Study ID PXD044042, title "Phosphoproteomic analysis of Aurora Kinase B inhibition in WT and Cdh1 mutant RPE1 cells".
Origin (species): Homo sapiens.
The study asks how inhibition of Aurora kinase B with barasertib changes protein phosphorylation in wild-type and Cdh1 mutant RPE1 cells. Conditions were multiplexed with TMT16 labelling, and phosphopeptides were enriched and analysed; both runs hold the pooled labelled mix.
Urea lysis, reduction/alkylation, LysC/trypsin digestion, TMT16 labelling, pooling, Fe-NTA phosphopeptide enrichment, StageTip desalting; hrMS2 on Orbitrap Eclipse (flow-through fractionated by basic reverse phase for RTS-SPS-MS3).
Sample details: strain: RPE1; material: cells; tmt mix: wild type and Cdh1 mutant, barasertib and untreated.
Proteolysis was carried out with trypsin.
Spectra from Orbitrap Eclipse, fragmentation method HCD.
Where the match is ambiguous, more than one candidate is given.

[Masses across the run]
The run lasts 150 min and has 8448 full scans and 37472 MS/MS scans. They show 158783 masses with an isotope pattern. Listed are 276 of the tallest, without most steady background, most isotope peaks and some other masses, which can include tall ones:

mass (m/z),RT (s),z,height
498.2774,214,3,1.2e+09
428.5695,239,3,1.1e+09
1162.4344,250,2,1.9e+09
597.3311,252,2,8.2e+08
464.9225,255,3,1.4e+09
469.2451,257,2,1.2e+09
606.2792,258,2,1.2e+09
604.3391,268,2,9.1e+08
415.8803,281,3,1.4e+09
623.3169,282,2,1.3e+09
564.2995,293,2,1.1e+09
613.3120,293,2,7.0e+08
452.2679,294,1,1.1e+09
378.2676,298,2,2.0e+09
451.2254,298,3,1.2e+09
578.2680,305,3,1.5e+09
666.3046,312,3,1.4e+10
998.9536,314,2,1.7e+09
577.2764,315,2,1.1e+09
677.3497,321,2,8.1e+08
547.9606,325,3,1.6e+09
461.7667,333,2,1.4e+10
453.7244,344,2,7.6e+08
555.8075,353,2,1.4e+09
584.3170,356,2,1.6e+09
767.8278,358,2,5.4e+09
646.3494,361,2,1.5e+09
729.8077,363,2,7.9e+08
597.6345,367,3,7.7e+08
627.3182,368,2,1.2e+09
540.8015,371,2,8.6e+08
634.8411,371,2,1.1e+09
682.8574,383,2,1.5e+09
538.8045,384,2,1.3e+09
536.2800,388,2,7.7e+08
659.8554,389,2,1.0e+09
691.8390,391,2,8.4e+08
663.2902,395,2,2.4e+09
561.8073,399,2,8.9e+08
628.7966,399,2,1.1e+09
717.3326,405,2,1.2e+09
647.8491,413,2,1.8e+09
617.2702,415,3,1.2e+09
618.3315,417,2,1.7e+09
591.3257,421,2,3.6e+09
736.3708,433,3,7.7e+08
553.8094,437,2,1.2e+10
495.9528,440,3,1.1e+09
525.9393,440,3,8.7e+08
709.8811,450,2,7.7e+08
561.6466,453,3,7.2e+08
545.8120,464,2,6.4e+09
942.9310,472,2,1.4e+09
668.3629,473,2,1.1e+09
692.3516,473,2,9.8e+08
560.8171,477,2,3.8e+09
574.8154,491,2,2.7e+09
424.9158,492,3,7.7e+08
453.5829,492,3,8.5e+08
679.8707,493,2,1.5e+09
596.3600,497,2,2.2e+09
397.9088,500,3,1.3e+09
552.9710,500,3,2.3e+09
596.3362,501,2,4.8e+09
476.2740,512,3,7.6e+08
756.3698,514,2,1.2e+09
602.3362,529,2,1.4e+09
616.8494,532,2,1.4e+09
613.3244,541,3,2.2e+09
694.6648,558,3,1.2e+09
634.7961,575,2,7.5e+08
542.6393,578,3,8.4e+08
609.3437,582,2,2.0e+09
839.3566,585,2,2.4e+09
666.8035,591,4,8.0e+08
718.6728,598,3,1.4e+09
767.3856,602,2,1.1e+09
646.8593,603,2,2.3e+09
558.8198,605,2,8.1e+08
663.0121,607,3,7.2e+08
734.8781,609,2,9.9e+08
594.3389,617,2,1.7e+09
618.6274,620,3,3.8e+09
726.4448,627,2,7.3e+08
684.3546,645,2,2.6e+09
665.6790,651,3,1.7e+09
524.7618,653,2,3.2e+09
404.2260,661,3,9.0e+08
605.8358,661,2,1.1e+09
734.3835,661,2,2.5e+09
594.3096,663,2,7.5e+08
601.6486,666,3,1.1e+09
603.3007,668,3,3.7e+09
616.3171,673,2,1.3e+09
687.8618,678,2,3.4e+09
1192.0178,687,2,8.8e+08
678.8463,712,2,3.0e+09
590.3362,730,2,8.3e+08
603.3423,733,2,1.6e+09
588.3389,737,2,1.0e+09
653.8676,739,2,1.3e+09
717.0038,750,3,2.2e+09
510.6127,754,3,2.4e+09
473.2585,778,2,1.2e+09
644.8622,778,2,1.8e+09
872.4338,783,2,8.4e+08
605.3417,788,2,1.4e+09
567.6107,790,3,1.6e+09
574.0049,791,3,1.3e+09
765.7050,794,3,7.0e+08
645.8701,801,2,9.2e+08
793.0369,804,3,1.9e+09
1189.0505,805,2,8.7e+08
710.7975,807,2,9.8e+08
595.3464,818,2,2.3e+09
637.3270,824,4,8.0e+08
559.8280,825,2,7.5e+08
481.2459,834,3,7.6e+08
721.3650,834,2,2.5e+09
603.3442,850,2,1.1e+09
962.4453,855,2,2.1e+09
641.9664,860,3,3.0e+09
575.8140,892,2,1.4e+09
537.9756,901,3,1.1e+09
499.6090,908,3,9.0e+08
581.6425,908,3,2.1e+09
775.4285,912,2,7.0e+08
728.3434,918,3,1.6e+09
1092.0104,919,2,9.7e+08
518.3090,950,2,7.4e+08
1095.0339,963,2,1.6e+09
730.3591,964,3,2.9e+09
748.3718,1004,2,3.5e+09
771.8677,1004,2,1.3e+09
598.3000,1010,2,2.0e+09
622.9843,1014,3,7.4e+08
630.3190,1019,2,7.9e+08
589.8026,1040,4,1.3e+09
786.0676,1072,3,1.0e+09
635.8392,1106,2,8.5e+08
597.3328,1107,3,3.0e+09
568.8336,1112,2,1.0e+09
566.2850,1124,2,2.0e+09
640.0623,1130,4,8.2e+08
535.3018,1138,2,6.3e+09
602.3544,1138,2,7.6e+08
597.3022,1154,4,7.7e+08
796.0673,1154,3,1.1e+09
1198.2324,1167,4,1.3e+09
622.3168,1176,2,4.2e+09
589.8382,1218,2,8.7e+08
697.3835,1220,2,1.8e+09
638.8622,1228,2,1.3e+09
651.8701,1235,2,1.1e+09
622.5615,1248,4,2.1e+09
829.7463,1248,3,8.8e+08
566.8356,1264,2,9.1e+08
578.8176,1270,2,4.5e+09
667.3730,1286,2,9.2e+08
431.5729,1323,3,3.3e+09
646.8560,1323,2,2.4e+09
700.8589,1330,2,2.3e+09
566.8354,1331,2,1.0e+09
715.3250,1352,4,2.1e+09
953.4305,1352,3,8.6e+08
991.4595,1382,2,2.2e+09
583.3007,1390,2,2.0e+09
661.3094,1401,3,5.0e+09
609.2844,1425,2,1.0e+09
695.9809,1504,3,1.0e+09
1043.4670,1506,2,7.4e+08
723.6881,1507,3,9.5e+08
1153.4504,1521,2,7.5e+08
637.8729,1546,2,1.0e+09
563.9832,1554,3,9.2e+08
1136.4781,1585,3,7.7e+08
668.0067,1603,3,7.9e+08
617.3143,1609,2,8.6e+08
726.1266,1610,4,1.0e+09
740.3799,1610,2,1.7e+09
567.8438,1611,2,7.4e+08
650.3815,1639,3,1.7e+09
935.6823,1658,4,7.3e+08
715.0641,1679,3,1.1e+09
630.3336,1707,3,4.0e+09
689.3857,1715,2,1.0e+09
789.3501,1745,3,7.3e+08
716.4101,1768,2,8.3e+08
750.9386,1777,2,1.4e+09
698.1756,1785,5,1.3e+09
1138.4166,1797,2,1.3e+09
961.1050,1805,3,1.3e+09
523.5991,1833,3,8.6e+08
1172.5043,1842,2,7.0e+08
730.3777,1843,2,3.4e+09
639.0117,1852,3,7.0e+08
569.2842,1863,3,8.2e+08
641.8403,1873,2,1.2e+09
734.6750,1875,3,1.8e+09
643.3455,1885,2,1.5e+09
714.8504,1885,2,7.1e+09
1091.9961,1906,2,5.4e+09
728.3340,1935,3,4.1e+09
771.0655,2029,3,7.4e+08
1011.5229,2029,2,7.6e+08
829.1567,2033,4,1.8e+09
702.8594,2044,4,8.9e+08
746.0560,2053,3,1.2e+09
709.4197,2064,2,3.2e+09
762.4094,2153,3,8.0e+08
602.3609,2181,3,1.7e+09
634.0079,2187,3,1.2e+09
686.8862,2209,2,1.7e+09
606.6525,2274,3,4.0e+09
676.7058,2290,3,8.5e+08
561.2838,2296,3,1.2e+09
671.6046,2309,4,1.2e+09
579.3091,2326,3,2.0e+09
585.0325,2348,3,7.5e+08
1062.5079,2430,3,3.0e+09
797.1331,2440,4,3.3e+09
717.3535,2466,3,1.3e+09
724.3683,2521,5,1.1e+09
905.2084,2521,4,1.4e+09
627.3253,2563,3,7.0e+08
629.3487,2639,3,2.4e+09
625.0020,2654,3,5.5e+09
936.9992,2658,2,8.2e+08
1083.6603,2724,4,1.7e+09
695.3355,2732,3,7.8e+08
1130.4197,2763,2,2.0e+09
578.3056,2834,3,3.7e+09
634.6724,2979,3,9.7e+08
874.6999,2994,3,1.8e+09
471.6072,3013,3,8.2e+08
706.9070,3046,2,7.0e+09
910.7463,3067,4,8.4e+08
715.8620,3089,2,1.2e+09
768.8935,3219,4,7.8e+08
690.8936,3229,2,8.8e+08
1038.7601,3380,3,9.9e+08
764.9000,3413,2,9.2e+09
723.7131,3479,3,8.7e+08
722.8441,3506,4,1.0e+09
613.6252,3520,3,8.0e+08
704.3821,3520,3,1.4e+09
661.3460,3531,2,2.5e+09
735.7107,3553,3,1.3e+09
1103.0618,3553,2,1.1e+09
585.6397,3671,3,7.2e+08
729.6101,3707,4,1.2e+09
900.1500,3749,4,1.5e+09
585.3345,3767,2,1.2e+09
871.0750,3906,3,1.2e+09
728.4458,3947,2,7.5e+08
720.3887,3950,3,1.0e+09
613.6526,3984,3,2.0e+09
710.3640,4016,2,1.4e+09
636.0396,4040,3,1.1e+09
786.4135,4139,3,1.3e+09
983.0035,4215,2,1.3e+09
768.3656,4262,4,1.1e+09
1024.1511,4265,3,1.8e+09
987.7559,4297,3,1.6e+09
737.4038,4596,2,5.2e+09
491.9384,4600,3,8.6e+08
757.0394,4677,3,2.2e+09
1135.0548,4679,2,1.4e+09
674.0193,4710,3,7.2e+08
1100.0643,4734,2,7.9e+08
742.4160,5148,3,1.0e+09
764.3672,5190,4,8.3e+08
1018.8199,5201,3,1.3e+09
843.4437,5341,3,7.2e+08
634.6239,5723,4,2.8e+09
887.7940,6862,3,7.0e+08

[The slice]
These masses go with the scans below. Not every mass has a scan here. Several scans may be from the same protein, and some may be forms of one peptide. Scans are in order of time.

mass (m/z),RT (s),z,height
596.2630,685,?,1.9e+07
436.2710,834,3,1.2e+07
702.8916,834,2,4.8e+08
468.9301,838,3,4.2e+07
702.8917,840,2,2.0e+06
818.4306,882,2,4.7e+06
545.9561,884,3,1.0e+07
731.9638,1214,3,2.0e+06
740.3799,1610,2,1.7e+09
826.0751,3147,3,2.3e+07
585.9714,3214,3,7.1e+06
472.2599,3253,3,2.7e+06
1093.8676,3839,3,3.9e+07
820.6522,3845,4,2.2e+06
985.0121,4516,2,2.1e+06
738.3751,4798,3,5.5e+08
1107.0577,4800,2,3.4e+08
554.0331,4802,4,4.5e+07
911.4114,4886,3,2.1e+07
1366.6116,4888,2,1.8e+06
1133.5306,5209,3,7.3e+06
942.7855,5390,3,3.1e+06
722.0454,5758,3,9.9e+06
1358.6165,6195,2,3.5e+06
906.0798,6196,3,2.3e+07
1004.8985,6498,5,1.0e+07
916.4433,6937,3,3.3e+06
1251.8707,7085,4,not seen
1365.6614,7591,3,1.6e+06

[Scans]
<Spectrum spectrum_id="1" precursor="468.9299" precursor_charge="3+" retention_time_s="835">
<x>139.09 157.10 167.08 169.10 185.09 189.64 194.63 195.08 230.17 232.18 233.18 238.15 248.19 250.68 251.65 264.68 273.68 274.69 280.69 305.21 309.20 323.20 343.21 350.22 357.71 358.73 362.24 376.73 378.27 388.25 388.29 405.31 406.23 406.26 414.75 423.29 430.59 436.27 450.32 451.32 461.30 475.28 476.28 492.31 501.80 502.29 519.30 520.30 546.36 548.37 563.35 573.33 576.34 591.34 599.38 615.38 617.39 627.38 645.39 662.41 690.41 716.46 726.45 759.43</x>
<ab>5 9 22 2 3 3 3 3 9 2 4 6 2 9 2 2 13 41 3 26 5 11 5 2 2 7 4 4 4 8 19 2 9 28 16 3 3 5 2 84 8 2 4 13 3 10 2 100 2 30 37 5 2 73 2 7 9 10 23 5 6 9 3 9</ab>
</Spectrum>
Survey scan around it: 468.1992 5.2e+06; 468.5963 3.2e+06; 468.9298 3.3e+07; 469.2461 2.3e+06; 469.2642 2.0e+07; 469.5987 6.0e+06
Leading candidate: [TMTpro]-TNAVS[Phospho]PK[TMTpro]
Est. probability: 0.99
What each peak is: y2++ (274.69), cleaved tag (305.21), y3-H3PO4++ (309.20), y4-H3PO4++ (358.73), a1+ (378.27), b1+ (406.26), p-H3PO4+++ (436.27), y1+ (451.32), a2+ (492.31), b2-H2O+ (502.29), b2+ (520.30), y2+ (548.37), a3+ (563.35), b3-H2O+ (573.33), b3+ (591.34), y3-H3PO4+ (617.39), a4+ (662.41), b4+ (690.41), y4-H3PO4+ (716.46), b5-H3PO4+ (759.43)

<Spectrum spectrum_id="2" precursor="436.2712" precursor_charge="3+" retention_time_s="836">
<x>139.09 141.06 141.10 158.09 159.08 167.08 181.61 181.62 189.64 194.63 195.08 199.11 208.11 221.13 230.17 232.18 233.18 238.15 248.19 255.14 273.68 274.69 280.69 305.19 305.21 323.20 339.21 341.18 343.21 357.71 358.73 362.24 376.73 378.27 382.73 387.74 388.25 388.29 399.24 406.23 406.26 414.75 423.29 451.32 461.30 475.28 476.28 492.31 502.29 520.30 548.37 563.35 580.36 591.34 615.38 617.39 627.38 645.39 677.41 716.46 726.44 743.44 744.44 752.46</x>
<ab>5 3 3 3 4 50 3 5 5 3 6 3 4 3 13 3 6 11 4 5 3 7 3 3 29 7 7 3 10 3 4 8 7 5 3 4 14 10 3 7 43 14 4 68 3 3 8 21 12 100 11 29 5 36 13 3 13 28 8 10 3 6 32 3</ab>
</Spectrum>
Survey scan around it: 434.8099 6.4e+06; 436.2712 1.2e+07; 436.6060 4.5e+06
Relative to scan 1, the neutral mass is about 97.98 Da lighter. Recurring here: that scan's b1+, b2+, b3+, y1+, y2+ and y2++.
Leading candidate: [TMTpro]-TNAVS[Dehydrated]PK[TMTpro]
Est. probability: 0.90
What each peak is: int. S[Dehydrated]P-CO (139.09), int. S[Dehydrated]P (167.08), y2++ (274.69), cleaved tag (305.21), y4++ (358.73), a1+ (378.27), b1+ (406.26), y1+ (451.32), a2+ (492.31), b2-H2O+ (502.29), b2+ (520.30), y2+ (548.37), a3+ (563.35), b3+ (591.34), y3+ (617.39), y4+ (716.46)

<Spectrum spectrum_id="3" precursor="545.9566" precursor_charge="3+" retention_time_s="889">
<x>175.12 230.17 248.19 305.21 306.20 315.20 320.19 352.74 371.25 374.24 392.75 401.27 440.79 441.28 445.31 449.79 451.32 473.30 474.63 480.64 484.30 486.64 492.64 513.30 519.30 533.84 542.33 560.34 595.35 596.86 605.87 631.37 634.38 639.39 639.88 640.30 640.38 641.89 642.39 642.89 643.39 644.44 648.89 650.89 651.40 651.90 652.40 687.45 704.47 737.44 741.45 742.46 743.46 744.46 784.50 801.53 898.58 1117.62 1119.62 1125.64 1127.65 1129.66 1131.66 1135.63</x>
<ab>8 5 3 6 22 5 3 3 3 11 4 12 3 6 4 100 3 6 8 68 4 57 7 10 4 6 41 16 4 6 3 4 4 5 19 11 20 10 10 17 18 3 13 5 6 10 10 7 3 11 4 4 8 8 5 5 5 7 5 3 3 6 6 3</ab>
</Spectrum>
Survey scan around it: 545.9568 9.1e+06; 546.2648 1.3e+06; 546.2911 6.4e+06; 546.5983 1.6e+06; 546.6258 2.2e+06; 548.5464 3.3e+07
Leading candidate: [TMTpro]-S[Phospho]VS[Phospho]PPPK[TMTpro]R
Est. probability: 0.99
What each peak is: y1+ (175.12), cleaved tag (305.21), y3++ (352.74), y4-NH3++ (392.75), y4++ (401.27), y5-NH3++ (441.28), y5++ (449.79), b2-H3PO4+ (473.30), y6-H3PO4++ (484.30), p-H3PO4+++ (513.30), y7-H3PO4++ (533.84), b3-H3PO4+ (640.30), y3-NH3+ (687.45), y3+ (704.47), y4-NH3+ (784.50), y4+ (801.53), y5+ (898.58)

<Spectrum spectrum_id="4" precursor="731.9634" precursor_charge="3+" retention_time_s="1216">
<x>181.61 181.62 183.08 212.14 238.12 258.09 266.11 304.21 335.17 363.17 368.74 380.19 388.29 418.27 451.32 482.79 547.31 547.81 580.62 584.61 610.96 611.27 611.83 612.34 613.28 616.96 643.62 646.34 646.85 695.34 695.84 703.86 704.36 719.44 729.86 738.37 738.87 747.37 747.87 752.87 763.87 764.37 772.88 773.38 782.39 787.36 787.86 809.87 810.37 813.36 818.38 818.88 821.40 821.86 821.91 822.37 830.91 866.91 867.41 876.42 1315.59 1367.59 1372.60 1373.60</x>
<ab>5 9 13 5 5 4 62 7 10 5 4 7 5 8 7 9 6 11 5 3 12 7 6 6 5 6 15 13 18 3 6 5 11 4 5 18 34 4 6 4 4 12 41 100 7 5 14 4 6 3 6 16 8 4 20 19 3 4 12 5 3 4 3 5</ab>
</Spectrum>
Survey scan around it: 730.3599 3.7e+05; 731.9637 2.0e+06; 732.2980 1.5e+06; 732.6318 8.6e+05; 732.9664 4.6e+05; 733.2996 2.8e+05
Leading candidate: unidentified

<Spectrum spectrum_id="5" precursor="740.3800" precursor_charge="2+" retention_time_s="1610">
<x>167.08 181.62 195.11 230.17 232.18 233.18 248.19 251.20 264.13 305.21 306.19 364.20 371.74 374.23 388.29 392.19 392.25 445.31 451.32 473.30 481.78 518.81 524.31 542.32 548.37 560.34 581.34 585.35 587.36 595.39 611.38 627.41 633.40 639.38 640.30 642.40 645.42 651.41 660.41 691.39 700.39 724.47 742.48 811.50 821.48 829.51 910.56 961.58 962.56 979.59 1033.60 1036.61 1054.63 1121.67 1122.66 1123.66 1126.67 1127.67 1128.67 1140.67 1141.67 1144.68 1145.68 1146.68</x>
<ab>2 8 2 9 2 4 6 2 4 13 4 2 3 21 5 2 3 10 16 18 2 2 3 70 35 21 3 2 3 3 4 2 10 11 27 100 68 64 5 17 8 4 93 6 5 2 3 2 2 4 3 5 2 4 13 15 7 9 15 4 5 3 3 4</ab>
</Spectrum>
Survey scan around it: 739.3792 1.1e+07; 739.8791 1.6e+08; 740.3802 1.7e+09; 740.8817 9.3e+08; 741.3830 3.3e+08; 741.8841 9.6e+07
Compared with scan 3, this peptide measures about 156.10 Da lighter. Moved by the same mass, divided by the ion's charge: that scan's y3+ to 548.37 (y2+ here), y4+ to 645.42 (y3+ here), y5+ to 742.48 (y4+ here), y5++ to 371.74 (y4++ here).
Leading candidate: [TMTpro]-S[Phospho]VS[Phospho]PPPK[TMTpro]
Est. probability: 0.99
What each peak is: cleaved tag (305.21), y4++ (371.74), y1+ (451.32), b2-H3PO4+ (473.30), y2+ (548.37), y3-H2O+ (627.41), b3-H3PO4+ (640.30), y3+ (645.42), p-H3PO4++ (691.39), y4-H2O+ (724.47), y4+ (742.48), y5-H3PO4+ (811.50), y6-H3PO4+ (910.56)

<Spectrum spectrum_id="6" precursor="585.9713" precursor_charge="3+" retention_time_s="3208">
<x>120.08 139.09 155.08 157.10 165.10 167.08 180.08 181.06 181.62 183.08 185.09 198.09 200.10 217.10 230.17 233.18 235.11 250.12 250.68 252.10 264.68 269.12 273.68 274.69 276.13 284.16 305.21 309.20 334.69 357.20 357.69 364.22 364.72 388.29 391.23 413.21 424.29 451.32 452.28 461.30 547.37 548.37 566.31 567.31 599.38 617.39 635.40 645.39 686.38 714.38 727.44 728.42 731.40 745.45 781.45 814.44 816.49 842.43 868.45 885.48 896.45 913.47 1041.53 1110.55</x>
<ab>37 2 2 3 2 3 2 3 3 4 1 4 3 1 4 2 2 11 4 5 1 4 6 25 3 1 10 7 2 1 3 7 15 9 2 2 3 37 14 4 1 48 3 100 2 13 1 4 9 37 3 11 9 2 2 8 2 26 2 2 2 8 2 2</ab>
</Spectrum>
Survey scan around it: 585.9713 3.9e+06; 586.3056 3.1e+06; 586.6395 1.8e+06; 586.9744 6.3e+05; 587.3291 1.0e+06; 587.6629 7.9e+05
Leading candidate: [TMTpro]-FDFQAQS[Phospho]PK[TMTpro]
Est. probability: 0.99
What each peak is: F immonium (120.08), int. QA (200.10), y2++ (274.69), int. FQ (276.13), cleaved tag (305.21), y3-H3PO4++ (309.20), y4-H2O++ (413.21), a1+ (424.29), y1+ (451.32), b1+ (452.28), y2+ (548.37), b2+ (567.31), y3-H3PO4+ (617.39), a3+ (686.38), b3+ (714.38), y4-H3PO4+ (745.45), a4+ (814.44), y5-H3PO4+ (816.49), b4+ (842.43), a5+ (885.48), b5-NH3+ (896.45), b5+ (913.47), b6+ (1041.53), b7-H3PO4+ (1110.55)

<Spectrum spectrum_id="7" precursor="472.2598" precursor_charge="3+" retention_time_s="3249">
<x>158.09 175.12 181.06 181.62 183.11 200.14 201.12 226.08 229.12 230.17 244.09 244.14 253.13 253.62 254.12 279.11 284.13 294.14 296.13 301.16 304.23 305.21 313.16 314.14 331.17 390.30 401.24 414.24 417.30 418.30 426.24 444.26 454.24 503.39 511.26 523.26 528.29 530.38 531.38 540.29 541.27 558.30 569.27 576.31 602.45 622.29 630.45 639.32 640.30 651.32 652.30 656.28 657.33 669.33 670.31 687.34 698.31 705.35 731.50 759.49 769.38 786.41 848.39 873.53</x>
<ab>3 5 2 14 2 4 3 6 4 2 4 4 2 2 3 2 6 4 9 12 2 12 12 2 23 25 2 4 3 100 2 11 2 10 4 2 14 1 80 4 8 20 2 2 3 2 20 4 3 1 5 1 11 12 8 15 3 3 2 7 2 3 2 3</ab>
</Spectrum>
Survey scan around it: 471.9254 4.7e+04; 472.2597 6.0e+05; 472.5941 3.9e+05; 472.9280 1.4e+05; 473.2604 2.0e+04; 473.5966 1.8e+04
Leading candidate: [TMTpro]-LIVENLSS[Phospho]R
Est. probability: 0.90
Competing matches: [TMTpro]-LIVENLS[Phospho]SR (0.10)
The site of the modification is ambiguous.
What each peak is for the leading candidate: y1-NH3+ (158.09), y1+ (175.12), int. LS-H2O (183.11), int. LS (201.12), int. EN-H2O (226.08), int. VE (229.12), int. EN (244.09), y2-H3PO4+ (244.14), cleaved tag (305.21), y3-H3PO4+ (331.17), a1+ (390.30), b1+ (418.30), y4-H3PO4+ (444.26), a2+ (503.39), b2+ (531.38), y5-H3PO4+ (558.30), a3+ (602.45), b3+ (630.45), y5+ (656.28), y6-H3PO4+ (687.34), a4+ (731.50), b4+ (759.49), y7-H3PO4+ (786.41), b5+ (873.53)

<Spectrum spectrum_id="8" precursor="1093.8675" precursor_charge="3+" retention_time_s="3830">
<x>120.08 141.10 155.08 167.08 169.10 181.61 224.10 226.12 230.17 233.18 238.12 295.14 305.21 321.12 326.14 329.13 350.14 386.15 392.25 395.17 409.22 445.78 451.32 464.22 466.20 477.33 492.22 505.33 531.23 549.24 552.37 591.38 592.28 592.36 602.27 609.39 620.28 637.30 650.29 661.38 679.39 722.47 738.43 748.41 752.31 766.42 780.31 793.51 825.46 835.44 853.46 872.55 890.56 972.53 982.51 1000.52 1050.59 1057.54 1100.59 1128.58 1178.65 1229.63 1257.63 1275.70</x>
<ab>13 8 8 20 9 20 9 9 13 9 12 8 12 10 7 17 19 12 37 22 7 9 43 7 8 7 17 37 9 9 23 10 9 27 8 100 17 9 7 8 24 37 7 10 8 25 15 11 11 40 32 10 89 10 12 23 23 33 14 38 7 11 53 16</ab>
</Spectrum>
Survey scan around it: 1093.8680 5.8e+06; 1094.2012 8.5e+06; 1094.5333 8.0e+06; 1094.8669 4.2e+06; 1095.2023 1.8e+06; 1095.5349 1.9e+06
Leading candidate: [TMTpro]-SISSSSFGAEPSAPGGGGS[Phospho]PGAC[Carbamidomethyl]PALGTK[TMTpro]
Est. probability: 0.60
Competing matches: [TMTpro]-SISSSSFGAEPS[Phospho]APGGGGSPGAC[Carbamidomethyl]PALGTK[TMTpro] (0.40)
The site of the modification is ambiguous.
What each peak is for the leading candidate: F immonium (120.08), int. AP-CO (141.10), int. PG (155.08), int. AP (169.10), int. APG (226.12), cleaved tag (305.21), int. PGGGG (326.14), int. AC[Carbamidomethyl]P (329.13), int. PGAC[Carbamidomethyl] (386.15), b1+ (392.25), y6++ (445.78), y1+ (451.32), a2+ (477.33), b2+ (505.33), y2+ (552.37), y3-H2O+ (591.38), b3+ (592.36), y3+ (609.39), b4-H2O+ (661.38), b4+ (679.39), y4+ (722.47), a5+ (738.43), b5-H2O+ (748.41), b5+ (766.42), y5+ (793.51), a6+ (825.46), b6-H2O+ (835.44), b6+ (853.46), y6-H2O+ (872.55), y6+ (890.56), a7+ (972.53), b7-H2O+ (982.51), b7+ (1000.52), y7+ (1050.59), b8+ (1057.54), a9+ (1100.59), b9+ (1128.58), y9+ (1178.65), a10+ (1229.63), b10+ (1257.63), y10+ (1275.70)

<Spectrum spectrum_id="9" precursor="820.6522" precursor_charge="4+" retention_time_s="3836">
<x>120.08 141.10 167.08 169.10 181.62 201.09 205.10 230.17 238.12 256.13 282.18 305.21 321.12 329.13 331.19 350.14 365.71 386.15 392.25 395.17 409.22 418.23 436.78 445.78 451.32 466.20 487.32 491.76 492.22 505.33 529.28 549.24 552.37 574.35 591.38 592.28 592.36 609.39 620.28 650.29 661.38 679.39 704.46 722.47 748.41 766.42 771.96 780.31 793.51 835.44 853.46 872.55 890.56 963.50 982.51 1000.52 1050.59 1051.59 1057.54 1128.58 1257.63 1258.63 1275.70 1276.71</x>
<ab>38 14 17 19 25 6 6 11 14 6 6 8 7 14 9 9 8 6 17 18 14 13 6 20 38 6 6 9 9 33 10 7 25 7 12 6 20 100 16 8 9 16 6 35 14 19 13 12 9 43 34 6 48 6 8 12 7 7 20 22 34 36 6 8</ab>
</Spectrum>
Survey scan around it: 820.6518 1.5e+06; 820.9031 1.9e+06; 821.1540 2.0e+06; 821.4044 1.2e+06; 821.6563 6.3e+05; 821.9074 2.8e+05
Leading candidate: [TMTpro]-SISSSSFGAEPS[Phospho]APGGGGSPGAC[Carbamidomethyl]PALGTK[TMTpro]
Est. probability: 0.75
Competing matches: [TMTpro]-SISSSSFGAEPSAPGGGGS[Phospho]PGAC[Carbamidomethyl]PALGTK[TMTpro] (0.25)
The site of the modification is ambiguous.
What each peak is for the leading candidate: F immonium (120.08), int. AP-CO (141.10), int. AP (169.10), int. AE (201.09), int. FG (205.10), int. PAL (282.18), cleaved tag (305.21), int. AC[Carbamidomethyl]P (329.13), int. PGAC[Carbamidomethyl] (386.15), b1+ (392.25), y6-H2O++ (436.78), y6++ (445.78), y1+ (451.32), b2-H2O+ (487.32), b2+ (505.33), y2+ (552.37), b3-H2O+ (574.35), y3-H2O+ (591.38), b3+ (592.36), y3+ (609.39), b4-H2O+ (661.38), b4+ (679.39), y4-H2O+ (704.46), y4+ (722.47), b5-H2O+ (748.41), b5+ (766.42), y5+ (793.51), b6-H2O+ (835.44), b6+ (853.46), y6-H2O+ (872.55), y6+ (890.56), b7-H2O+ (982.51), b7+ (1000.52), y7+ (1050.59), y7+ isotope (1051.59), b8+ (1057.54), b9+ (1128.58), b10+ (1257.63), b10+ isotope (1258.63), y10+ (1275.70), y10+ isotope (1276.71)

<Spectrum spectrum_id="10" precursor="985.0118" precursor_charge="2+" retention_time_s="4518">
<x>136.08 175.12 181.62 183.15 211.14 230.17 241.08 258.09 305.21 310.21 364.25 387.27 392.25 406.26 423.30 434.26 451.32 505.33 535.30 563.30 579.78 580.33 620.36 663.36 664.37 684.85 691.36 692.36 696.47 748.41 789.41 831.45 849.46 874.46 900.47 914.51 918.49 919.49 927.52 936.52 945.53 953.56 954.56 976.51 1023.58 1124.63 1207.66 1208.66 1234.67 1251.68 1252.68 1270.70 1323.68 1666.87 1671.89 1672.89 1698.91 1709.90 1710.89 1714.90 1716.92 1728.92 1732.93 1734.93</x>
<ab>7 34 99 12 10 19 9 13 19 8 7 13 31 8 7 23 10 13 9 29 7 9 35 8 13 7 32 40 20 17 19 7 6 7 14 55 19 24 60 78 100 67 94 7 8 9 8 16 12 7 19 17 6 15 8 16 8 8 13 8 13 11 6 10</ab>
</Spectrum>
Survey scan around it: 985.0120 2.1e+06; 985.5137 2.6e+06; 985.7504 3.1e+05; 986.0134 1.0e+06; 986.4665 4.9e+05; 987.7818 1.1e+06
Leading candidate: [TMTpro]-SLDQTS[Phospho]PC[Carbamidomethyl]PLVLVR
Est. probability: 0.98
What each peak is: y1+ (175.12), cleaved tag (305.21), int. PLV (310.21), a1+ (364.25), y3+ (387.27), b1+ (392.25), int. PLVL (423.30), b2+ (505.33), b3+ (620.36), y6+ (696.47), b4+ (748.41), b5-H2O+ (831.45), b5+ (849.46), b6-H3PO4+ (918.49), y8+ (953.56), y11-H3PO4+ (1251.68)

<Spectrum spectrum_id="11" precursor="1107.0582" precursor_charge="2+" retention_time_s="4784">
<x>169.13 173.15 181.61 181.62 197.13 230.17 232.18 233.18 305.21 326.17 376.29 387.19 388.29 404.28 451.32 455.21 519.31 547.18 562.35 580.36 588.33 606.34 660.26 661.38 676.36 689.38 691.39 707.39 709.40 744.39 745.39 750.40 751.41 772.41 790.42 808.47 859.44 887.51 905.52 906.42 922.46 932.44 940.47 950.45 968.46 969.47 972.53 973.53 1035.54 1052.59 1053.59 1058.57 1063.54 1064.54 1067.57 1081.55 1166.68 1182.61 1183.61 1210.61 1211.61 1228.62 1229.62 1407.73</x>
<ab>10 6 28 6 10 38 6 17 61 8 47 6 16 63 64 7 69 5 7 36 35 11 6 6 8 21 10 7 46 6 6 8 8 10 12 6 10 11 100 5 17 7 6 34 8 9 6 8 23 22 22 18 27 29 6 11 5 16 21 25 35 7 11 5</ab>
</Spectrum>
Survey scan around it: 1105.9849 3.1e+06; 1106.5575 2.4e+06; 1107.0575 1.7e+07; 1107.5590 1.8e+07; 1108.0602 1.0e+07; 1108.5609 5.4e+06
Leading candidate: [TMTpro]-VDSTT[Phospho]C[Carbamidomethyl]LFPVEEK[TMTpro]
Est. probability: 0.90
Competing matches: [TMTpro]-VDST[Phospho]TC[Carbamidomethyl]LFPVEEK[TMTpro] (0.05)
The site of the modification is ambiguous.
What each peak is for the leading candidate: int. PV-CO (169.13), int. PV (197.13), cleaved tag (305.21), int. PVE (326.17), a1+ (376.29), b1+ (404.28), y1+ (451.32), int. PVEE (455.21), b2+ (519.31), y2-H2O+ (562.35), y2+ (580.36), b3-H2O+ (588.33), b3+ (606.34), b4-H2O+ (689.38), y3-H2O+ (691.39), b4+ (707.39), y3+ (709.40), b5-H3PO4+ (790.42), y4+ (808.47), y5-H2O+ (887.51), y5+ (905.52), b6-H3PO4+ (950.45), y6+ (1052.59), y6+ isotope (1053.59), b7-H3PO4+ (1063.54), b7-H3PO4+ isotope (1064.54), b8-H3PO4+ (1210.61), b8-H3PO4+ isotope (1211.61)

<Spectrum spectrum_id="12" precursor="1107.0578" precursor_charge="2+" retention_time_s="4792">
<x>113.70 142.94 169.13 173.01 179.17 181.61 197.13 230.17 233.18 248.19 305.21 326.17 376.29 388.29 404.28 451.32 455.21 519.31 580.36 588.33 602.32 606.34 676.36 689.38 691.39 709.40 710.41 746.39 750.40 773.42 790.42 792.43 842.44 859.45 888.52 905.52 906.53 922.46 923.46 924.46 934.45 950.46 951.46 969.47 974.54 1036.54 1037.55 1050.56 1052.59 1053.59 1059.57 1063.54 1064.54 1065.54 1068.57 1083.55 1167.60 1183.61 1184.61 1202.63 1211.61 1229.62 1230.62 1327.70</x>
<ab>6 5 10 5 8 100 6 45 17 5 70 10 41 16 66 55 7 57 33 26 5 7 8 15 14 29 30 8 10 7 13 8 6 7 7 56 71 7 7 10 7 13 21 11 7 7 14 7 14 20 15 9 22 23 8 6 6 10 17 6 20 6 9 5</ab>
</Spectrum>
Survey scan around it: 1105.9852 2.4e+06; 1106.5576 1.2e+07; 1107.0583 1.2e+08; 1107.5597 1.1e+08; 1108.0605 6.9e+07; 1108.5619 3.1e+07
Same precursor as scan 11 and at about the same time. A modification may sit on another residue here, which would move the fragments between the two sites. Recurring here: scan 11's b1+, b2+, b3+, y1+, y2+, y3+, y5+ and y6+.
Leading candidate: [TMTpro]-VDST[Phospho]TC[Carbamidomethyl]LFPVEEK[TMTpro]
Est. probability: 0.60
Competing matches: [TMTpro]-VDSTT[Phospho]C[Carbamidomethyl]LFPVEEK[TMTpro] (0.30); [TMTpro]-VDS[Phospho]TTC[Carbamidomethyl]LFPVEEK[TMTpro] (0.05)
The site of the modification is ambiguous.
What each peak is for the leading candidate: cleaved tag (305.21), int. PVE (326.17), a1+ (376.29), b1+ (404.28), y1+ (451.32), int. PVEE (455.21), b2+ (519.31), y2+ (580.36), b3-H2O+ (588.33), b3+ (606.34), b4-H3PO4+ (689.38), y3-H2O+ (691.39), y3+ (709.40), b5-H3PO4+ (790.42), y5+ (905.52), b6-H3PO4+ (950.46), y6+ (1052.59), b7-H3PO4+ (1063.54)

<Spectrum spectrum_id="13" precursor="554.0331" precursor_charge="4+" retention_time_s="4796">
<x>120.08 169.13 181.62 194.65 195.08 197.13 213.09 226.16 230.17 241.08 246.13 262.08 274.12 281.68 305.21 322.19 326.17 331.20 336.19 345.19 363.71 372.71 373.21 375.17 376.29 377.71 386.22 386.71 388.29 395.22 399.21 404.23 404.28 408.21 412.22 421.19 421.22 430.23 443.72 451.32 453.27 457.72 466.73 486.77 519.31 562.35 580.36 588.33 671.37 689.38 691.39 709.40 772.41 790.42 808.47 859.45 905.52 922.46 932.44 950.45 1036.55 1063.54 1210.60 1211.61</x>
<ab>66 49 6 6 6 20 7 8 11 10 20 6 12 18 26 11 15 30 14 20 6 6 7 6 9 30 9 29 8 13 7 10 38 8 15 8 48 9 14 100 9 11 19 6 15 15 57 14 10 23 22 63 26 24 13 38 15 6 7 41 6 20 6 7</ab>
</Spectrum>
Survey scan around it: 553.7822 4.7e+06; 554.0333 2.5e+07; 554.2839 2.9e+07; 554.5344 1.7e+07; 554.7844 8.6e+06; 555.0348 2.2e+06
The same neutral mass as scan 11, at another charge and at about the same time. A modification may sit on another residue here, which would move the fragments between the two sites. The peaks in common include that scan's b1+, b2+, y1+, y2+, y3+, y4+ and y5+.
Leading candidate: [TMTpro]-VDS[Phospho]TTC[Carbamidomethyl]LFPVEEK[TMTpro]
Est. probability: 0.85
Competing matches: [TMTpro]-VDST[Phospho]TC[Carbamidomethyl]LFPVEEK[TMTpro] (0.10)
The site of the modification is ambiguous.
What each peak is for the leading candidate: F immonium (120.08), int. PV-CO (169.13), int. PV (197.13), y1++ (226.16), int. C[Carbamidomethyl]L-CO (246.13), int. TC[Carbamidomethyl] (262.08), int. C[Carbamidomethyl]L (274.12), y2-H2O++ (281.68), cleaved tag (305.21), int. PVE (326.17), int. TC[Carbamidomethyl]L (375.17), a1+ (376.29), b1+ (404.28), int. C[Carbamidomethyl]LF (421.19), y1+ (451.32), y5++ (453.27), b2+ (519.31), y2-H2O+ (562.35), y2+ (580.36), b3-H3PO4+ (588.33), b4-H3PO4+ (689.38), y3-H2O+ (691.39), y3+ (709.40), b5-H3PO4+ (790.42), y4+ (808.47), y5+ (905.52), b6-H3PO4+ (950.45), b7-H3PO4+ (1063.54), b8-H3PO4+ (1210.60), b8-H3PO4+ isotope (1211.61)

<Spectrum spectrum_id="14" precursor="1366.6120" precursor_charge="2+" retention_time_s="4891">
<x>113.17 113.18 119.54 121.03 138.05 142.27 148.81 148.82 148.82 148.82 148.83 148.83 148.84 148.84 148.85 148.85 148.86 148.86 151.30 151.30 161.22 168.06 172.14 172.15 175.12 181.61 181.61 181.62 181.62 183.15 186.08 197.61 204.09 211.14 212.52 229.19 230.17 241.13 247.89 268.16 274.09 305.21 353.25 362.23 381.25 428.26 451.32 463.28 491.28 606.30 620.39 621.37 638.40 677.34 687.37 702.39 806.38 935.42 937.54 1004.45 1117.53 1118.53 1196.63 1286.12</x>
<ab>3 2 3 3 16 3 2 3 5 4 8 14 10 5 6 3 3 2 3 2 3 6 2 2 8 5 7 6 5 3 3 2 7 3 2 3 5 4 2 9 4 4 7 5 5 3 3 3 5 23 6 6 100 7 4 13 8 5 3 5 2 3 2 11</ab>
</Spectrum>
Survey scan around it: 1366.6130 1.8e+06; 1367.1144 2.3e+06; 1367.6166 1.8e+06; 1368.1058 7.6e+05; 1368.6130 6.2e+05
Leading candidate: [TMTpro]-GEDAEES[Phospho]LEEEEALDPLGIM[Oxidation]R
Est. probability: 0.99
What each peak is: y1+ (175.12), cleaved tag (305.21), b1+ (362.23), y4-CH4SO+ (428.26), a2+ (463.28), b2+ (491.28), b3+ (606.30), y6-CH4SO+ (638.40), b4+ (677.34), y6+ (702.39), b5+ (806.38), b6+ (935.42), y9-CH4SO+ (937.54), b7-H3PO4+ (1004.45), b8-H3PO4+ (1117.53), b8-H3PO4+ isotope (1118.53)

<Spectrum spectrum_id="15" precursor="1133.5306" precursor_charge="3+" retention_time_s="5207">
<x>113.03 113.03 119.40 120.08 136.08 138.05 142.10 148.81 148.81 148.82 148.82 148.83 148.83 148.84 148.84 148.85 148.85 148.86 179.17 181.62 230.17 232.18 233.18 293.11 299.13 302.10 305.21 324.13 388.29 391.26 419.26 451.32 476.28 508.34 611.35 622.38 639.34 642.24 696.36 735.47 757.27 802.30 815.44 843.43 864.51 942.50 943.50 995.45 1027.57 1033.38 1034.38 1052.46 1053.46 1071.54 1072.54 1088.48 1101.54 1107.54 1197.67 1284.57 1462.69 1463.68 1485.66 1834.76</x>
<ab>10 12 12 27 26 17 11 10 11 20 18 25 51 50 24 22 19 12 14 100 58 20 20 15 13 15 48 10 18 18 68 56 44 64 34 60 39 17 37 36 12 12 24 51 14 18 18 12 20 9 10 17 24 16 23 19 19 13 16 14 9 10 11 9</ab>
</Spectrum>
Leading candidate: [TMTpro]-NGYGFVEFEDS[Phospho]RDADDAVYELNGK[TMTpro]
Est. probability: 0.99
What each peak is: F immonium (120.08), Y immonium (136.08), int. YE (293.11), int. DAD (302.10), cleaved tag (305.21), a1+ (391.26), b1+ (419.26), y1+ (451.32), b2+ (476.28), y2+ (508.34), a3+ (611.35), y3+ (622.38), b3+ (639.34), b4+ (696.36), y4+ (735.47), a5+ (815.44), b5+ (843.43), y5+ (864.51), b6+ (942.50), b6+ isotope (943.50), y6+ (1027.57), b16-H3PO4++ (1052.46), b7+ (1071.54), y8+ (1197.67), b10+ (1462.69), b10+ isotope (1463.68)

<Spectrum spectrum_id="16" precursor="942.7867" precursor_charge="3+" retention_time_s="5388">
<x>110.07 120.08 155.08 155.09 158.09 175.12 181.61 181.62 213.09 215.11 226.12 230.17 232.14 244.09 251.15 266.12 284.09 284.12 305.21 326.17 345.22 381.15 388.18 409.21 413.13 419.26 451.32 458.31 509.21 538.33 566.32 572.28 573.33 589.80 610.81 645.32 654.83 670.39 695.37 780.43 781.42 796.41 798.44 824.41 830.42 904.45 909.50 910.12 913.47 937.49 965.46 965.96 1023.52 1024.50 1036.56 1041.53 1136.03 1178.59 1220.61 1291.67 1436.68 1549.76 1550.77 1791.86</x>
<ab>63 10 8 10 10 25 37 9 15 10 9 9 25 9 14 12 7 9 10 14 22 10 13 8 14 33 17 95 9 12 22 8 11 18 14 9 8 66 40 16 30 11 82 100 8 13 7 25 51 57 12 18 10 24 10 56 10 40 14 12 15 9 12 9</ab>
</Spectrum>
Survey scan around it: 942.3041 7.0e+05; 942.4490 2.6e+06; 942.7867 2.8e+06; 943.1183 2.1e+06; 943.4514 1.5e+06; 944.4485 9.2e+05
Leading candidate: [TMTpro]-NFEELVS[Phospho]DSELHQDQPDILGR isolated at M+1
Est. probability: 0.98
What each peak is: H immonium (110.07), F immonium (120.08), y1-NH3+ (158.09), y1+ (175.12), int. PD (213.09), y2-NH3+ (215.11), int. QP (226.12), y2+ (232.14), int. QD (244.09), int. LH (251.15), int. HQ (266.12), cleaved tag (305.21), int. PDI (326.17), y3+ (345.22), int. HQD (381.15), b1+ (419.26), y4+ (458.31), int. HQDQ (509.21), a2+ (538.33), b2+ (566.32), y5+ (573.33), y10++ (589.80), y6+ (670.39), b3+ (695.37), y7-H2O+ (780.43), y7-NH3+ (781.42), a4+ (796.41), y7+ (798.44), b4+ (824.41), a5+ (909.50), y8+ (913.47), b5+ (937.49), b14-H3PO4++ (965.46), b14-H3PO4++ isotope (965.96), y9-H2O+ (1023.52), y9-NH3+ (1024.50), b6+ (1036.56), y9+ (1041.53), y10+ (1178.59), b8-H3PO4+ (1220.61), y11+ (1291.67), b10-H3PO4+ (1436.68), b11-H3PO4+ (1549.76), b11-H3PO4+ isotope (1550.77)

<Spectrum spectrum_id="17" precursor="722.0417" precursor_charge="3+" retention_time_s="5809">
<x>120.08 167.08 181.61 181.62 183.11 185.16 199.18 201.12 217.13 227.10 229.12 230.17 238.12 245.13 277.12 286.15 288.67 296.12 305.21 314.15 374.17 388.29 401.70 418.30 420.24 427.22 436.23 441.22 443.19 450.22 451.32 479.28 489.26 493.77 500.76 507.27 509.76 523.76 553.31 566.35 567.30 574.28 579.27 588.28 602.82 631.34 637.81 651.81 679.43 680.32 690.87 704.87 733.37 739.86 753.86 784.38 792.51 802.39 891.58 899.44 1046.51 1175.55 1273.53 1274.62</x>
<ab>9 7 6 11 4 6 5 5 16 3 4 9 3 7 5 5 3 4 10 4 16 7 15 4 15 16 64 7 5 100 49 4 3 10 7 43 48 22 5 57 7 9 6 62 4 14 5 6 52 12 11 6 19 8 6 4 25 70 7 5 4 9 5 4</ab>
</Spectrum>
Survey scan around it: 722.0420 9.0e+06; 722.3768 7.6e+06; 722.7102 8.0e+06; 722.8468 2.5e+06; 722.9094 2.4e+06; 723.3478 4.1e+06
Leading candidate: [TMTpro]-DSPES[Phospho]PFEVIIDK[TMTpro]
Est. probability: 0.99
What each peak is: F immonium (120.08), cleaved tag (305.21), int. PFE (374.17), b1+ (420.24), y1+ (451.32), a2+ (479.28), b2-H2O+ (489.26), b2+ (507.27), y2+ (566.35), y3+ (679.43), b4+ (733.37), y4+ (792.51), b5-H3PO4+ (802.39), y5+ (891.58), b6-H3PO4+ (899.44), b7-H3PO4+ (1046.51), b8-H3PO4+ (1175.55), b8+ (1273.53), b9-H3PO4+ (1274.62)

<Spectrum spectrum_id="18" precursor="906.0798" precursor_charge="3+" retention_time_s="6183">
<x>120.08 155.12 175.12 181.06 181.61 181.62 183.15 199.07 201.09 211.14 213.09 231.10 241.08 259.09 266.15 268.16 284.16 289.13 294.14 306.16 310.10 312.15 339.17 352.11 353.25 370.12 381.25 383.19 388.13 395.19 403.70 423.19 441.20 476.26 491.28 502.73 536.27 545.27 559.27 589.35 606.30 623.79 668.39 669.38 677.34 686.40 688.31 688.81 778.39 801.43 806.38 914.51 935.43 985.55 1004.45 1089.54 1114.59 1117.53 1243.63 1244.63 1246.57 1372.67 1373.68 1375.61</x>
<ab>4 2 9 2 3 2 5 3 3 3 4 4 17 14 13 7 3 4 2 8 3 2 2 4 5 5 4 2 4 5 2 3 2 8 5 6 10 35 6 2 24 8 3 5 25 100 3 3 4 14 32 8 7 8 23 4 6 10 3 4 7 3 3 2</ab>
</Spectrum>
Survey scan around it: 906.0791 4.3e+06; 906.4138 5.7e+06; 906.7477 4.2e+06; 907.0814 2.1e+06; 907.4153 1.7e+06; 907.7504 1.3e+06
Relative to scan 14, the neutral mass is about 15.99 Da lighter. The peaks in common include scan 14's b2+, b3+, b4+, b5+, b6+ and y1+. Shifted by that mass: scan 14's y6+ to 686.40.
Leading candidate: [TMTpro]-GEDAEES[Phospho]LEEEEALDPLGIMR
Est. probability: 0.99
What each peak is: y1+ (175.12), int. PL-CO (183.15), int. AE (201.09), int. PL (211.14), int. DP (213.09), int. EE-CO (231.10), int. EE-H2O (241.08), int. EE (259.09), int. PLG (268.16), y2-NH3+ (289.13), y2+ (306.16), int. EEE-H2O (370.12), int. PLGI (381.25), int. DPLG (383.19), int. EEE (388.13), y4+ (476.26), b2+ (491.28), y5+ (589.35), b3+ (606.30), y6-NH3+ (669.38), b4+ (677.34), y6+ (686.40), a5+ (778.39), y7+ (801.43), b5+ (806.38), y8+ (914.51), b6+ (935.43), y9+ (985.55), b7-H3PO4+ (1004.45), y10+ (1114.59), b8-H3PO4+ (1117.53), y11+ (1243.63), y11+ isotope (1244.63), b9-H3PO4+ (1246.57), y12+ (1372.67), y12+ isotope (1373.68), b10-H3PO4+ (1375.61)

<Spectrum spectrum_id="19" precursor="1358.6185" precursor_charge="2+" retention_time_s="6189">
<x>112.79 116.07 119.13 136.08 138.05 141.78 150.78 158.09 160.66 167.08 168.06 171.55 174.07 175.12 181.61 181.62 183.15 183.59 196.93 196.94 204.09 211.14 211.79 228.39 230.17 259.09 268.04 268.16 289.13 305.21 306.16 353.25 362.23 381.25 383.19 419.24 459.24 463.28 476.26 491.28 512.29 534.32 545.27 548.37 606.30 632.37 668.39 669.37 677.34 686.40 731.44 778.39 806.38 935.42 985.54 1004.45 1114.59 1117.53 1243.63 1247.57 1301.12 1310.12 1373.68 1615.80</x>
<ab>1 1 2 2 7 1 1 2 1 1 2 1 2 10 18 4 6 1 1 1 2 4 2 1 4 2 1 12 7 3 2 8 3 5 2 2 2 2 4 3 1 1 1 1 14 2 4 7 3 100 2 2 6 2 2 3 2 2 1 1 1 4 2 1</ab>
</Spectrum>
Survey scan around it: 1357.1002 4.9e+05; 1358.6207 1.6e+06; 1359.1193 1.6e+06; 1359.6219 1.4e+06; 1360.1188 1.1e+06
The same neutral mass as scan 18, in a different charge state and at about the same time. Shared peaks include that scan's b6+, y1+, y2+, y4+, y6+, y9+, y10+ and y11+.
Leading candidate: [TMTpro]-GEDAEES[Phospho]LEEEEALDPLGIMR
Est. probability: 0.99
What each peak is: y1-NH3+ (158.09), y1+ (175.12), int. PL-CO (183.15), int. PL (211.14), int. EE (259.09), int. PLG (268.16), y2-NH3+ (289.13), cleaved tag (305.21), y2+ (306.16), b1+ (362.23), int. PLGI (381.25), int. DPLG (383.19), y3+ (419.24), y4-NH3+ (459.24), a2+ (463.28), y4+ (476.26), b2+ (491.28), int. PLGIM (512.29), b3+ (606.30), y6-NH3+ (669.37), b4+ (677.34), y6+ (686.40), a5+ (778.39), b5+ (806.38), b6+ (935.42), y9+ (985.54), b7-H3PO4+ (1004.45), y10+ (1114.59), b8-H3PO4+ (1117.53), y11+ (1243.63)

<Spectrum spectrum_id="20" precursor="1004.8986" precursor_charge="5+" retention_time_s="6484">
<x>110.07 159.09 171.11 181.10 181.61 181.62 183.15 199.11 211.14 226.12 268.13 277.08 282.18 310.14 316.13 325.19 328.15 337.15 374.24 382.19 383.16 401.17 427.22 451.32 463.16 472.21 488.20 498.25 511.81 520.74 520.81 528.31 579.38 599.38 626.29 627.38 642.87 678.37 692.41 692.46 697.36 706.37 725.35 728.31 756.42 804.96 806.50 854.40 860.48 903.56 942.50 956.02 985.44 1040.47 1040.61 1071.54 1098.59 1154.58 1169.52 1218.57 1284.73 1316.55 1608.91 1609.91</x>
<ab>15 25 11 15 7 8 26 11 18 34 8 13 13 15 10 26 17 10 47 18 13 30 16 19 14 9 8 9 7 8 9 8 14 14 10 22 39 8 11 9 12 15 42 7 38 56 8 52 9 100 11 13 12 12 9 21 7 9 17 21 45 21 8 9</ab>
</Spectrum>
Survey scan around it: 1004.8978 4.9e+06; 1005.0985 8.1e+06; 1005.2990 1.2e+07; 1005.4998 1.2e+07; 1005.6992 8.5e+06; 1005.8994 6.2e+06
Leading candidate: [TMTpro]-S[Phospho]PGVEWEM[Oxidation]PLATDSPTSDPTEVVNGISSQPQVPFHPNLQK[TMTpro]
Est. probability: 0.90
What each peak is: H immonium (110.07), W immonium (159.09), int. GI (171.11), int. PT-H2O (181.10), int. PL-CO (183.15), int. PT (199.11), int. PL (211.14), int. QP (226.12), int. EM[Oxidation] (277.08), int. PLA (282.18), int. PTE-H2O (310.14), int. EW (316.13), int. PQV (325.19), int. PTE (328.15), int. PFH (382.19), int. TDSP (401.17), int. PTEV (427.22), y1+ (451.32), int. WEM[Oxidation] (463.16), b1+ (472.21), int. PLATD (498.25), y6++ (520.81), b3-H3PO4+ (528.31), y2+ (579.38), b3+ (626.29), b4-H3PO4+ (627.38), y8++ (642.87), y9++ (692.41), y3+ (692.46), a4+ (697.36), int. PQVPFH (706.37), b4+ (725.35), b5-H3PO4+ (756.42), y11++ (804.96), y4+ (806.50), b5+ (854.40), y12-NH3++ (860.48), y5+ (903.56), b6-H3PO4+ (942.50), y14++ (956.02), b6+ (1040.47), y6+ (1040.61), b7-H3PO4+ (1071.54), b7+ (1169.52), b8-H3PO4+ (1218.57), y8+ (1284.73), b8+ (1316.55), y11+ (1608.91), y11+ isotope (1609.91)

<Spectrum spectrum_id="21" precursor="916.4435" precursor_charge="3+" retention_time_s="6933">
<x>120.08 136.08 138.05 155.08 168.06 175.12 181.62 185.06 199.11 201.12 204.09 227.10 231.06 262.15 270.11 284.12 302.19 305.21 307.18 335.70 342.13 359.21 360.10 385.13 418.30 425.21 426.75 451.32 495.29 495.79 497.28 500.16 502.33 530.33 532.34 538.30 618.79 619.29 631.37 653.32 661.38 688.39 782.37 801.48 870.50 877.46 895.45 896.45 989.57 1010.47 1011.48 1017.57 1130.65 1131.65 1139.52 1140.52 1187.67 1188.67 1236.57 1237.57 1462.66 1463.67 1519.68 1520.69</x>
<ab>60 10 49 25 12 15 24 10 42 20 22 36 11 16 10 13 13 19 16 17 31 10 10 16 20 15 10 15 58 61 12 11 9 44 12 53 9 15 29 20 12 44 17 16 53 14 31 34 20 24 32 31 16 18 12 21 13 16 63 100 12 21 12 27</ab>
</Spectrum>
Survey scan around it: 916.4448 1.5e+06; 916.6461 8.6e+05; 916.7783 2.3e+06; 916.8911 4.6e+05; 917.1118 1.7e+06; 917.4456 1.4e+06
Leading candidate: [TMTpro]-PQTGLS[Phospho]FLGPEPEDLEDLYSR
Est. probability: 0.99
What each peak is: F immonium (120.08), Y immonium (136.08), int. GP (155.08), y1+ (175.12), int. PE-CO (199.11), int. PE (227.10), y2+ (262.15), int. GPE (284.12), cleaved tag (305.21), int. PED (342.13), y3+ (425.21), a2+ (502.33), b2+ (530.33), y4+ (538.30), y10++ (618.79), b3+ (631.37), y5+ (653.32), b4+ (688.39), y6+ (782.37), b5+ (801.48), b6-H3PO4+ (870.50), y7+ (895.45), y7+ isotope (896.45), y8+ (1010.47), b7-H3PO4+ (1017.57), b8-H3PO4+ (1130.65), b8-H3PO4+ isotope (1131.65), y9+ (1139.52), b9-H3PO4+ (1187.67), b9-H3PO4+ isotope (1188.67), y10+ (1236.57), y12+ (1462.66), y13+ (1519.68)

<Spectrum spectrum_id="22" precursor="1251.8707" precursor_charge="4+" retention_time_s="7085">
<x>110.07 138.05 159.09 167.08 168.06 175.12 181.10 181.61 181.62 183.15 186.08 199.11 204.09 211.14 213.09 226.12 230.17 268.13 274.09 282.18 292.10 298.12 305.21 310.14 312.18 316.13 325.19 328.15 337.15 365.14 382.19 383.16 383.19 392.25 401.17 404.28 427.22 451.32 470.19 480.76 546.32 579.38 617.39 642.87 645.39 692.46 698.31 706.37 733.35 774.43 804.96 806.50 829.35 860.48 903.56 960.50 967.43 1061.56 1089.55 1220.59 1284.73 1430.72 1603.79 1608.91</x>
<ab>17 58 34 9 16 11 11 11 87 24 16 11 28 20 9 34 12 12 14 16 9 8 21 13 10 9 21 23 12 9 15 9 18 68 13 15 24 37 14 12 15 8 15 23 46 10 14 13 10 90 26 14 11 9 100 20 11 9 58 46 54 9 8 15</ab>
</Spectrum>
Leading candidate: [TMTpro]-SPGVEWEMPLATDS[Phospho]PTSDPTEVVNGISSQPQVPFHPNLQK[TMTpro]
Est. probability: 0.45
Competing matches: [TMTpro]-SPGVEWEMPLATDSPTSDPTEVVNGIS[Phospho]SQPQVPFHPNLQK[TMTpro] (0.10); [TMTpro]-SPGVEWEMPLATDSPTS[Phospho]DPTEVVNGISSQPQVPFHPNLQK[TMTpro] (0.10); [TMTpro]-SPGVEWEMPLATDSPTSDPTEVVNGISS[Phospho]QPQVPFHPNLQK[TMTpro] (0.10); other (0.25)
The site of the modification is ambiguous.
What each peak is for the leading candidate: H immonium (110.07), W immonium (159.09), int. PT-H2O (181.10), int. PL-CO (183.15), int. PT (199.11), int. PL (211.14), int. DP (213.09), int. QP (226.12), int. PLA (282.18), int. EW-H2O (298.12), cleaved tag (305.21), int. PTE-H2O (310.14), int. EW (316.13), int. PQV (325.19), int. PTE (328.15), int. PFH (382.19), int. PGVE (383.19), b1+ (392.25), int. PTSD (401.17), int. PTEV (427.22), y1+ (451.32), b3+ (546.32), y2+ (579.38), a4+ (617.39), y8++ (642.87), b4+ (645.39), y3+ (692.46), int. PGVEWE (698.31), int. PQVPFH (706.37), b5+ (774.43), y11++ (804.96), y4+ (806.50), y12-NH3++ (860.48), y5+ (903.56), b6+ (960.50), a7+ (1061.56), b7+ (1089.55), b8+ (1220.59), y8+ (1284.73), b10+ (1430.72), y11+ (1608.91)

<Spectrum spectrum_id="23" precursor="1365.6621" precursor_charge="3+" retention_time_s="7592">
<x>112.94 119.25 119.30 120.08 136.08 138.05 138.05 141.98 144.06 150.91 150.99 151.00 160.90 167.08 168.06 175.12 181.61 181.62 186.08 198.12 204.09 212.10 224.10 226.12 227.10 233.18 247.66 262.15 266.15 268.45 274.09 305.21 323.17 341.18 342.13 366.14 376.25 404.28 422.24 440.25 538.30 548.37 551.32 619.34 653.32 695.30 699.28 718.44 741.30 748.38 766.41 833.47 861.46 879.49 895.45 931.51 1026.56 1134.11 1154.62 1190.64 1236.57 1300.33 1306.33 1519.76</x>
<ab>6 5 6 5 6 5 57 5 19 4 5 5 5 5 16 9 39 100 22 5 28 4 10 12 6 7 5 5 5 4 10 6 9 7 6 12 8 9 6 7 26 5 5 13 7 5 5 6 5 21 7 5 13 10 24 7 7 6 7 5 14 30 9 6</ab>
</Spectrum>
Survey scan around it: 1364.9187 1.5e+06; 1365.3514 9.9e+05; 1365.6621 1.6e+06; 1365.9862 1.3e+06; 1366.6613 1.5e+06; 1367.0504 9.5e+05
Leading candidate: [TMTpro]-AQDEIPALS[Phospho]VSRPQTGLS[Phospho]FLGPEPEDLEDLYSR isolated at M+1
Est. probability: 0.25
Competing matches: [TMTpro]-AQDEIPALS[Phospho]VS[Phospho]RPQTGLSFLGPEPEDLEDLYSR isolated at M+1 (0.15); [TMTpro]-AQDEIPALSVS[Phospho]RPQTGLS[Phospho]FLGPEPEDLEDLYSR isolated at M+1 (0.15); [TMTpro]-AQDEIPALS[Phospho]VSRPQT[Phospho]GLSFLGPEPEDLEDLYSR isolated at M+1 (0.15); other (0.30)
The site of the modification is ambiguous.
What each peak is for the leading candidate: F immonium (120.08), Y immonium (136.08), y1+ (175.12), y2+ (262.15), cleaved tag (305.21), int. PED (342.13), b1+ (376.25), y4+ (538.30), b3+ (619.34), y5+ (653.32), int. PEDLED (699.28), b4+ (748.38), a5+ (833.47), b5+ (861.46), y7+ (895.45), y10+ (1236.57)

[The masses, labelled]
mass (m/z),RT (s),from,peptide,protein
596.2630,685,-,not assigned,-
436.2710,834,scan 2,[TMTpro]-TNAVS[Dehydrated]PK[TMTpro],DNMBP
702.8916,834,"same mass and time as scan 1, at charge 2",[TMTpro]-TNAVS[Phospho]PK[TMTpro],DNMBP
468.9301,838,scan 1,[TMTpro]-TNAVS[Phospho]PK[TMTpro],DNMBP
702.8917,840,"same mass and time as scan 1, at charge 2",[TMTpro]-TNAVS[Phospho]PK[TMTpro],DNMBP
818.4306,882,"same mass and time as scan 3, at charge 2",[TMTpro]-S[Phospho]VS[Phospho]PPPK[TMTpro]R,SRSF6
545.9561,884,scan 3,[TMTpro]-S[Phospho]VS[Phospho]PPPK[TMTpro]R,SRSF6
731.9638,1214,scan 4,not assigned,-
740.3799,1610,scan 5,[TMTpro]-S[Phospho]VS[Phospho]PPPK[TMTpro],SRSF6
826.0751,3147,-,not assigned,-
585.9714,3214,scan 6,[TMTpro]-FDFQAQS[Phospho]PK[TMTpro],SORBS3
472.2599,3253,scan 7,[TMTpro]-LIVENLSS[Phospho]R (site uncertain),SRSF6 (or a close relative)
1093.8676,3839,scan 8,[TMTpro]-SISSSSFGAEPSAPGGGGS[Phospho]PGAC[Carbamidomethyl]PALGTK[TMTpro] (site uncertain),RTN3
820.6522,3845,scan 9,[TMTpro]-SISSSSFGAEPS[Phospho]APGGGGSPGAC[Carbamidomethyl]PALGTK[TMTpro] (site uncertain),RTN3
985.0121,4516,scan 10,[TMTpro]-SLDQTS[Phospho]PC[Carbamidomethyl]PLVLVR,DNMBP
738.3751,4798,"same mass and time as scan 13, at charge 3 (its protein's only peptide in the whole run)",[TMTpro]-VDS[Phospho]TTC[Carbamidomethyl]LFPVEEK[TMTpro] (site uncertain),GFPT1 (rests on one peptide)
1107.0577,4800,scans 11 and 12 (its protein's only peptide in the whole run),[TMTpro]-VDSTT[Phospho]C[Carbamidomethyl]LFPVEEK[TMTpro] (site uncertain),GFPT1 (rests on one peptide)
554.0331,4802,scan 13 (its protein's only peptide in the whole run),[TMTpro]-VDS[Phospho]TTC[Carbamidomethyl]LFPVEEK[TMTpro] (site uncertain),GFPT1 (rests on one peptide)
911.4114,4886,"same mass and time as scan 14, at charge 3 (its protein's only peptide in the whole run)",[TMTpro]-GEDAEES[Phospho]LEEEEALDPLGIM[Oxidation]R,HS1BP3 (rests on one peptide)
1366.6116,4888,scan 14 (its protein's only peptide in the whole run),[TMTpro]-GEDAEES[Phospho]LEEEEALDPLGIM[Oxidation]R,HS1BP3 (rests on one peptide)
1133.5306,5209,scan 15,[TMTpro]-NGYGFVEFEDS[Phospho]RDADDAVYELNGK[TMTpro],SRSF6
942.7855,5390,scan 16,[TMTpro]-NFEELVS[Phospho]DSELHQDQPDILGR isolated at M+1,RTN3
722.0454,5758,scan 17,[TMTpro]-DSPES[Phospho]PFEVIIDK[TMTpro],RTN3
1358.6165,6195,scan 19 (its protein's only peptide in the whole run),[TMTpro]-GEDAEES[Phospho]LEEEEALDPLGIMR,HS1BP3 (rests on one peptide)
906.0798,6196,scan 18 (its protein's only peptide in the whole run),[TMTpro]-GEDAEES[Phospho]LEEEEALDPLGIMR,HS1BP3 (rests on one peptide)
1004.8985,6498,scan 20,[TMTpro]-S[Phospho]PGVEWEM[Oxidation]PLATDSPTSDPTEVVNGISSQPQVPFHPNLQK[TMTpro],DNMBP
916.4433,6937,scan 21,[TMTpro]-PQTGLS[Phospho]FLGPEPEDLEDLYSR,PSMC4
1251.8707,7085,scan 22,[TMTpro]-SPGVEWEMPLATDS[Phospho]PTSDPTEVVNGISSQPQVPFHPNLQK[TMTpro] (only a guess),"DNMBP, if the peptide is right"
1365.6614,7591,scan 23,[TMTpro]-AQDEIPALS[Phospho]VSRPQTGLS[Phospho]FLGPEPEDLEDLYSR isolated at M+1 (only a guess),"PSMC4, if the peptide is right"

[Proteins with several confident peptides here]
- Scans 1, 2, 10 and 20: 3 peptides of Dynamin-binding protein (DNMBP, Q6XZF7). These scans cover residues 387-426, 655-661 and 684-697 of its 1577 residues. Scan 22 may belong here too.
- Scans 3, 5, 7 and 15: 4 peptides of Serine/arginine-rich splicing factor 6 (SRSF6, Q13247). These scans cover residues 35-58, 112-120 and 314-321 of its 344 residues. 1 of the peptides could also come from a close relative.
- Scans 8, 9, 16 and 17: 3 peptides of Reticulon-3 (RTN3, O95197). These scans cover residues 12-40, 242-254 and 554-574 of its 1032 residues.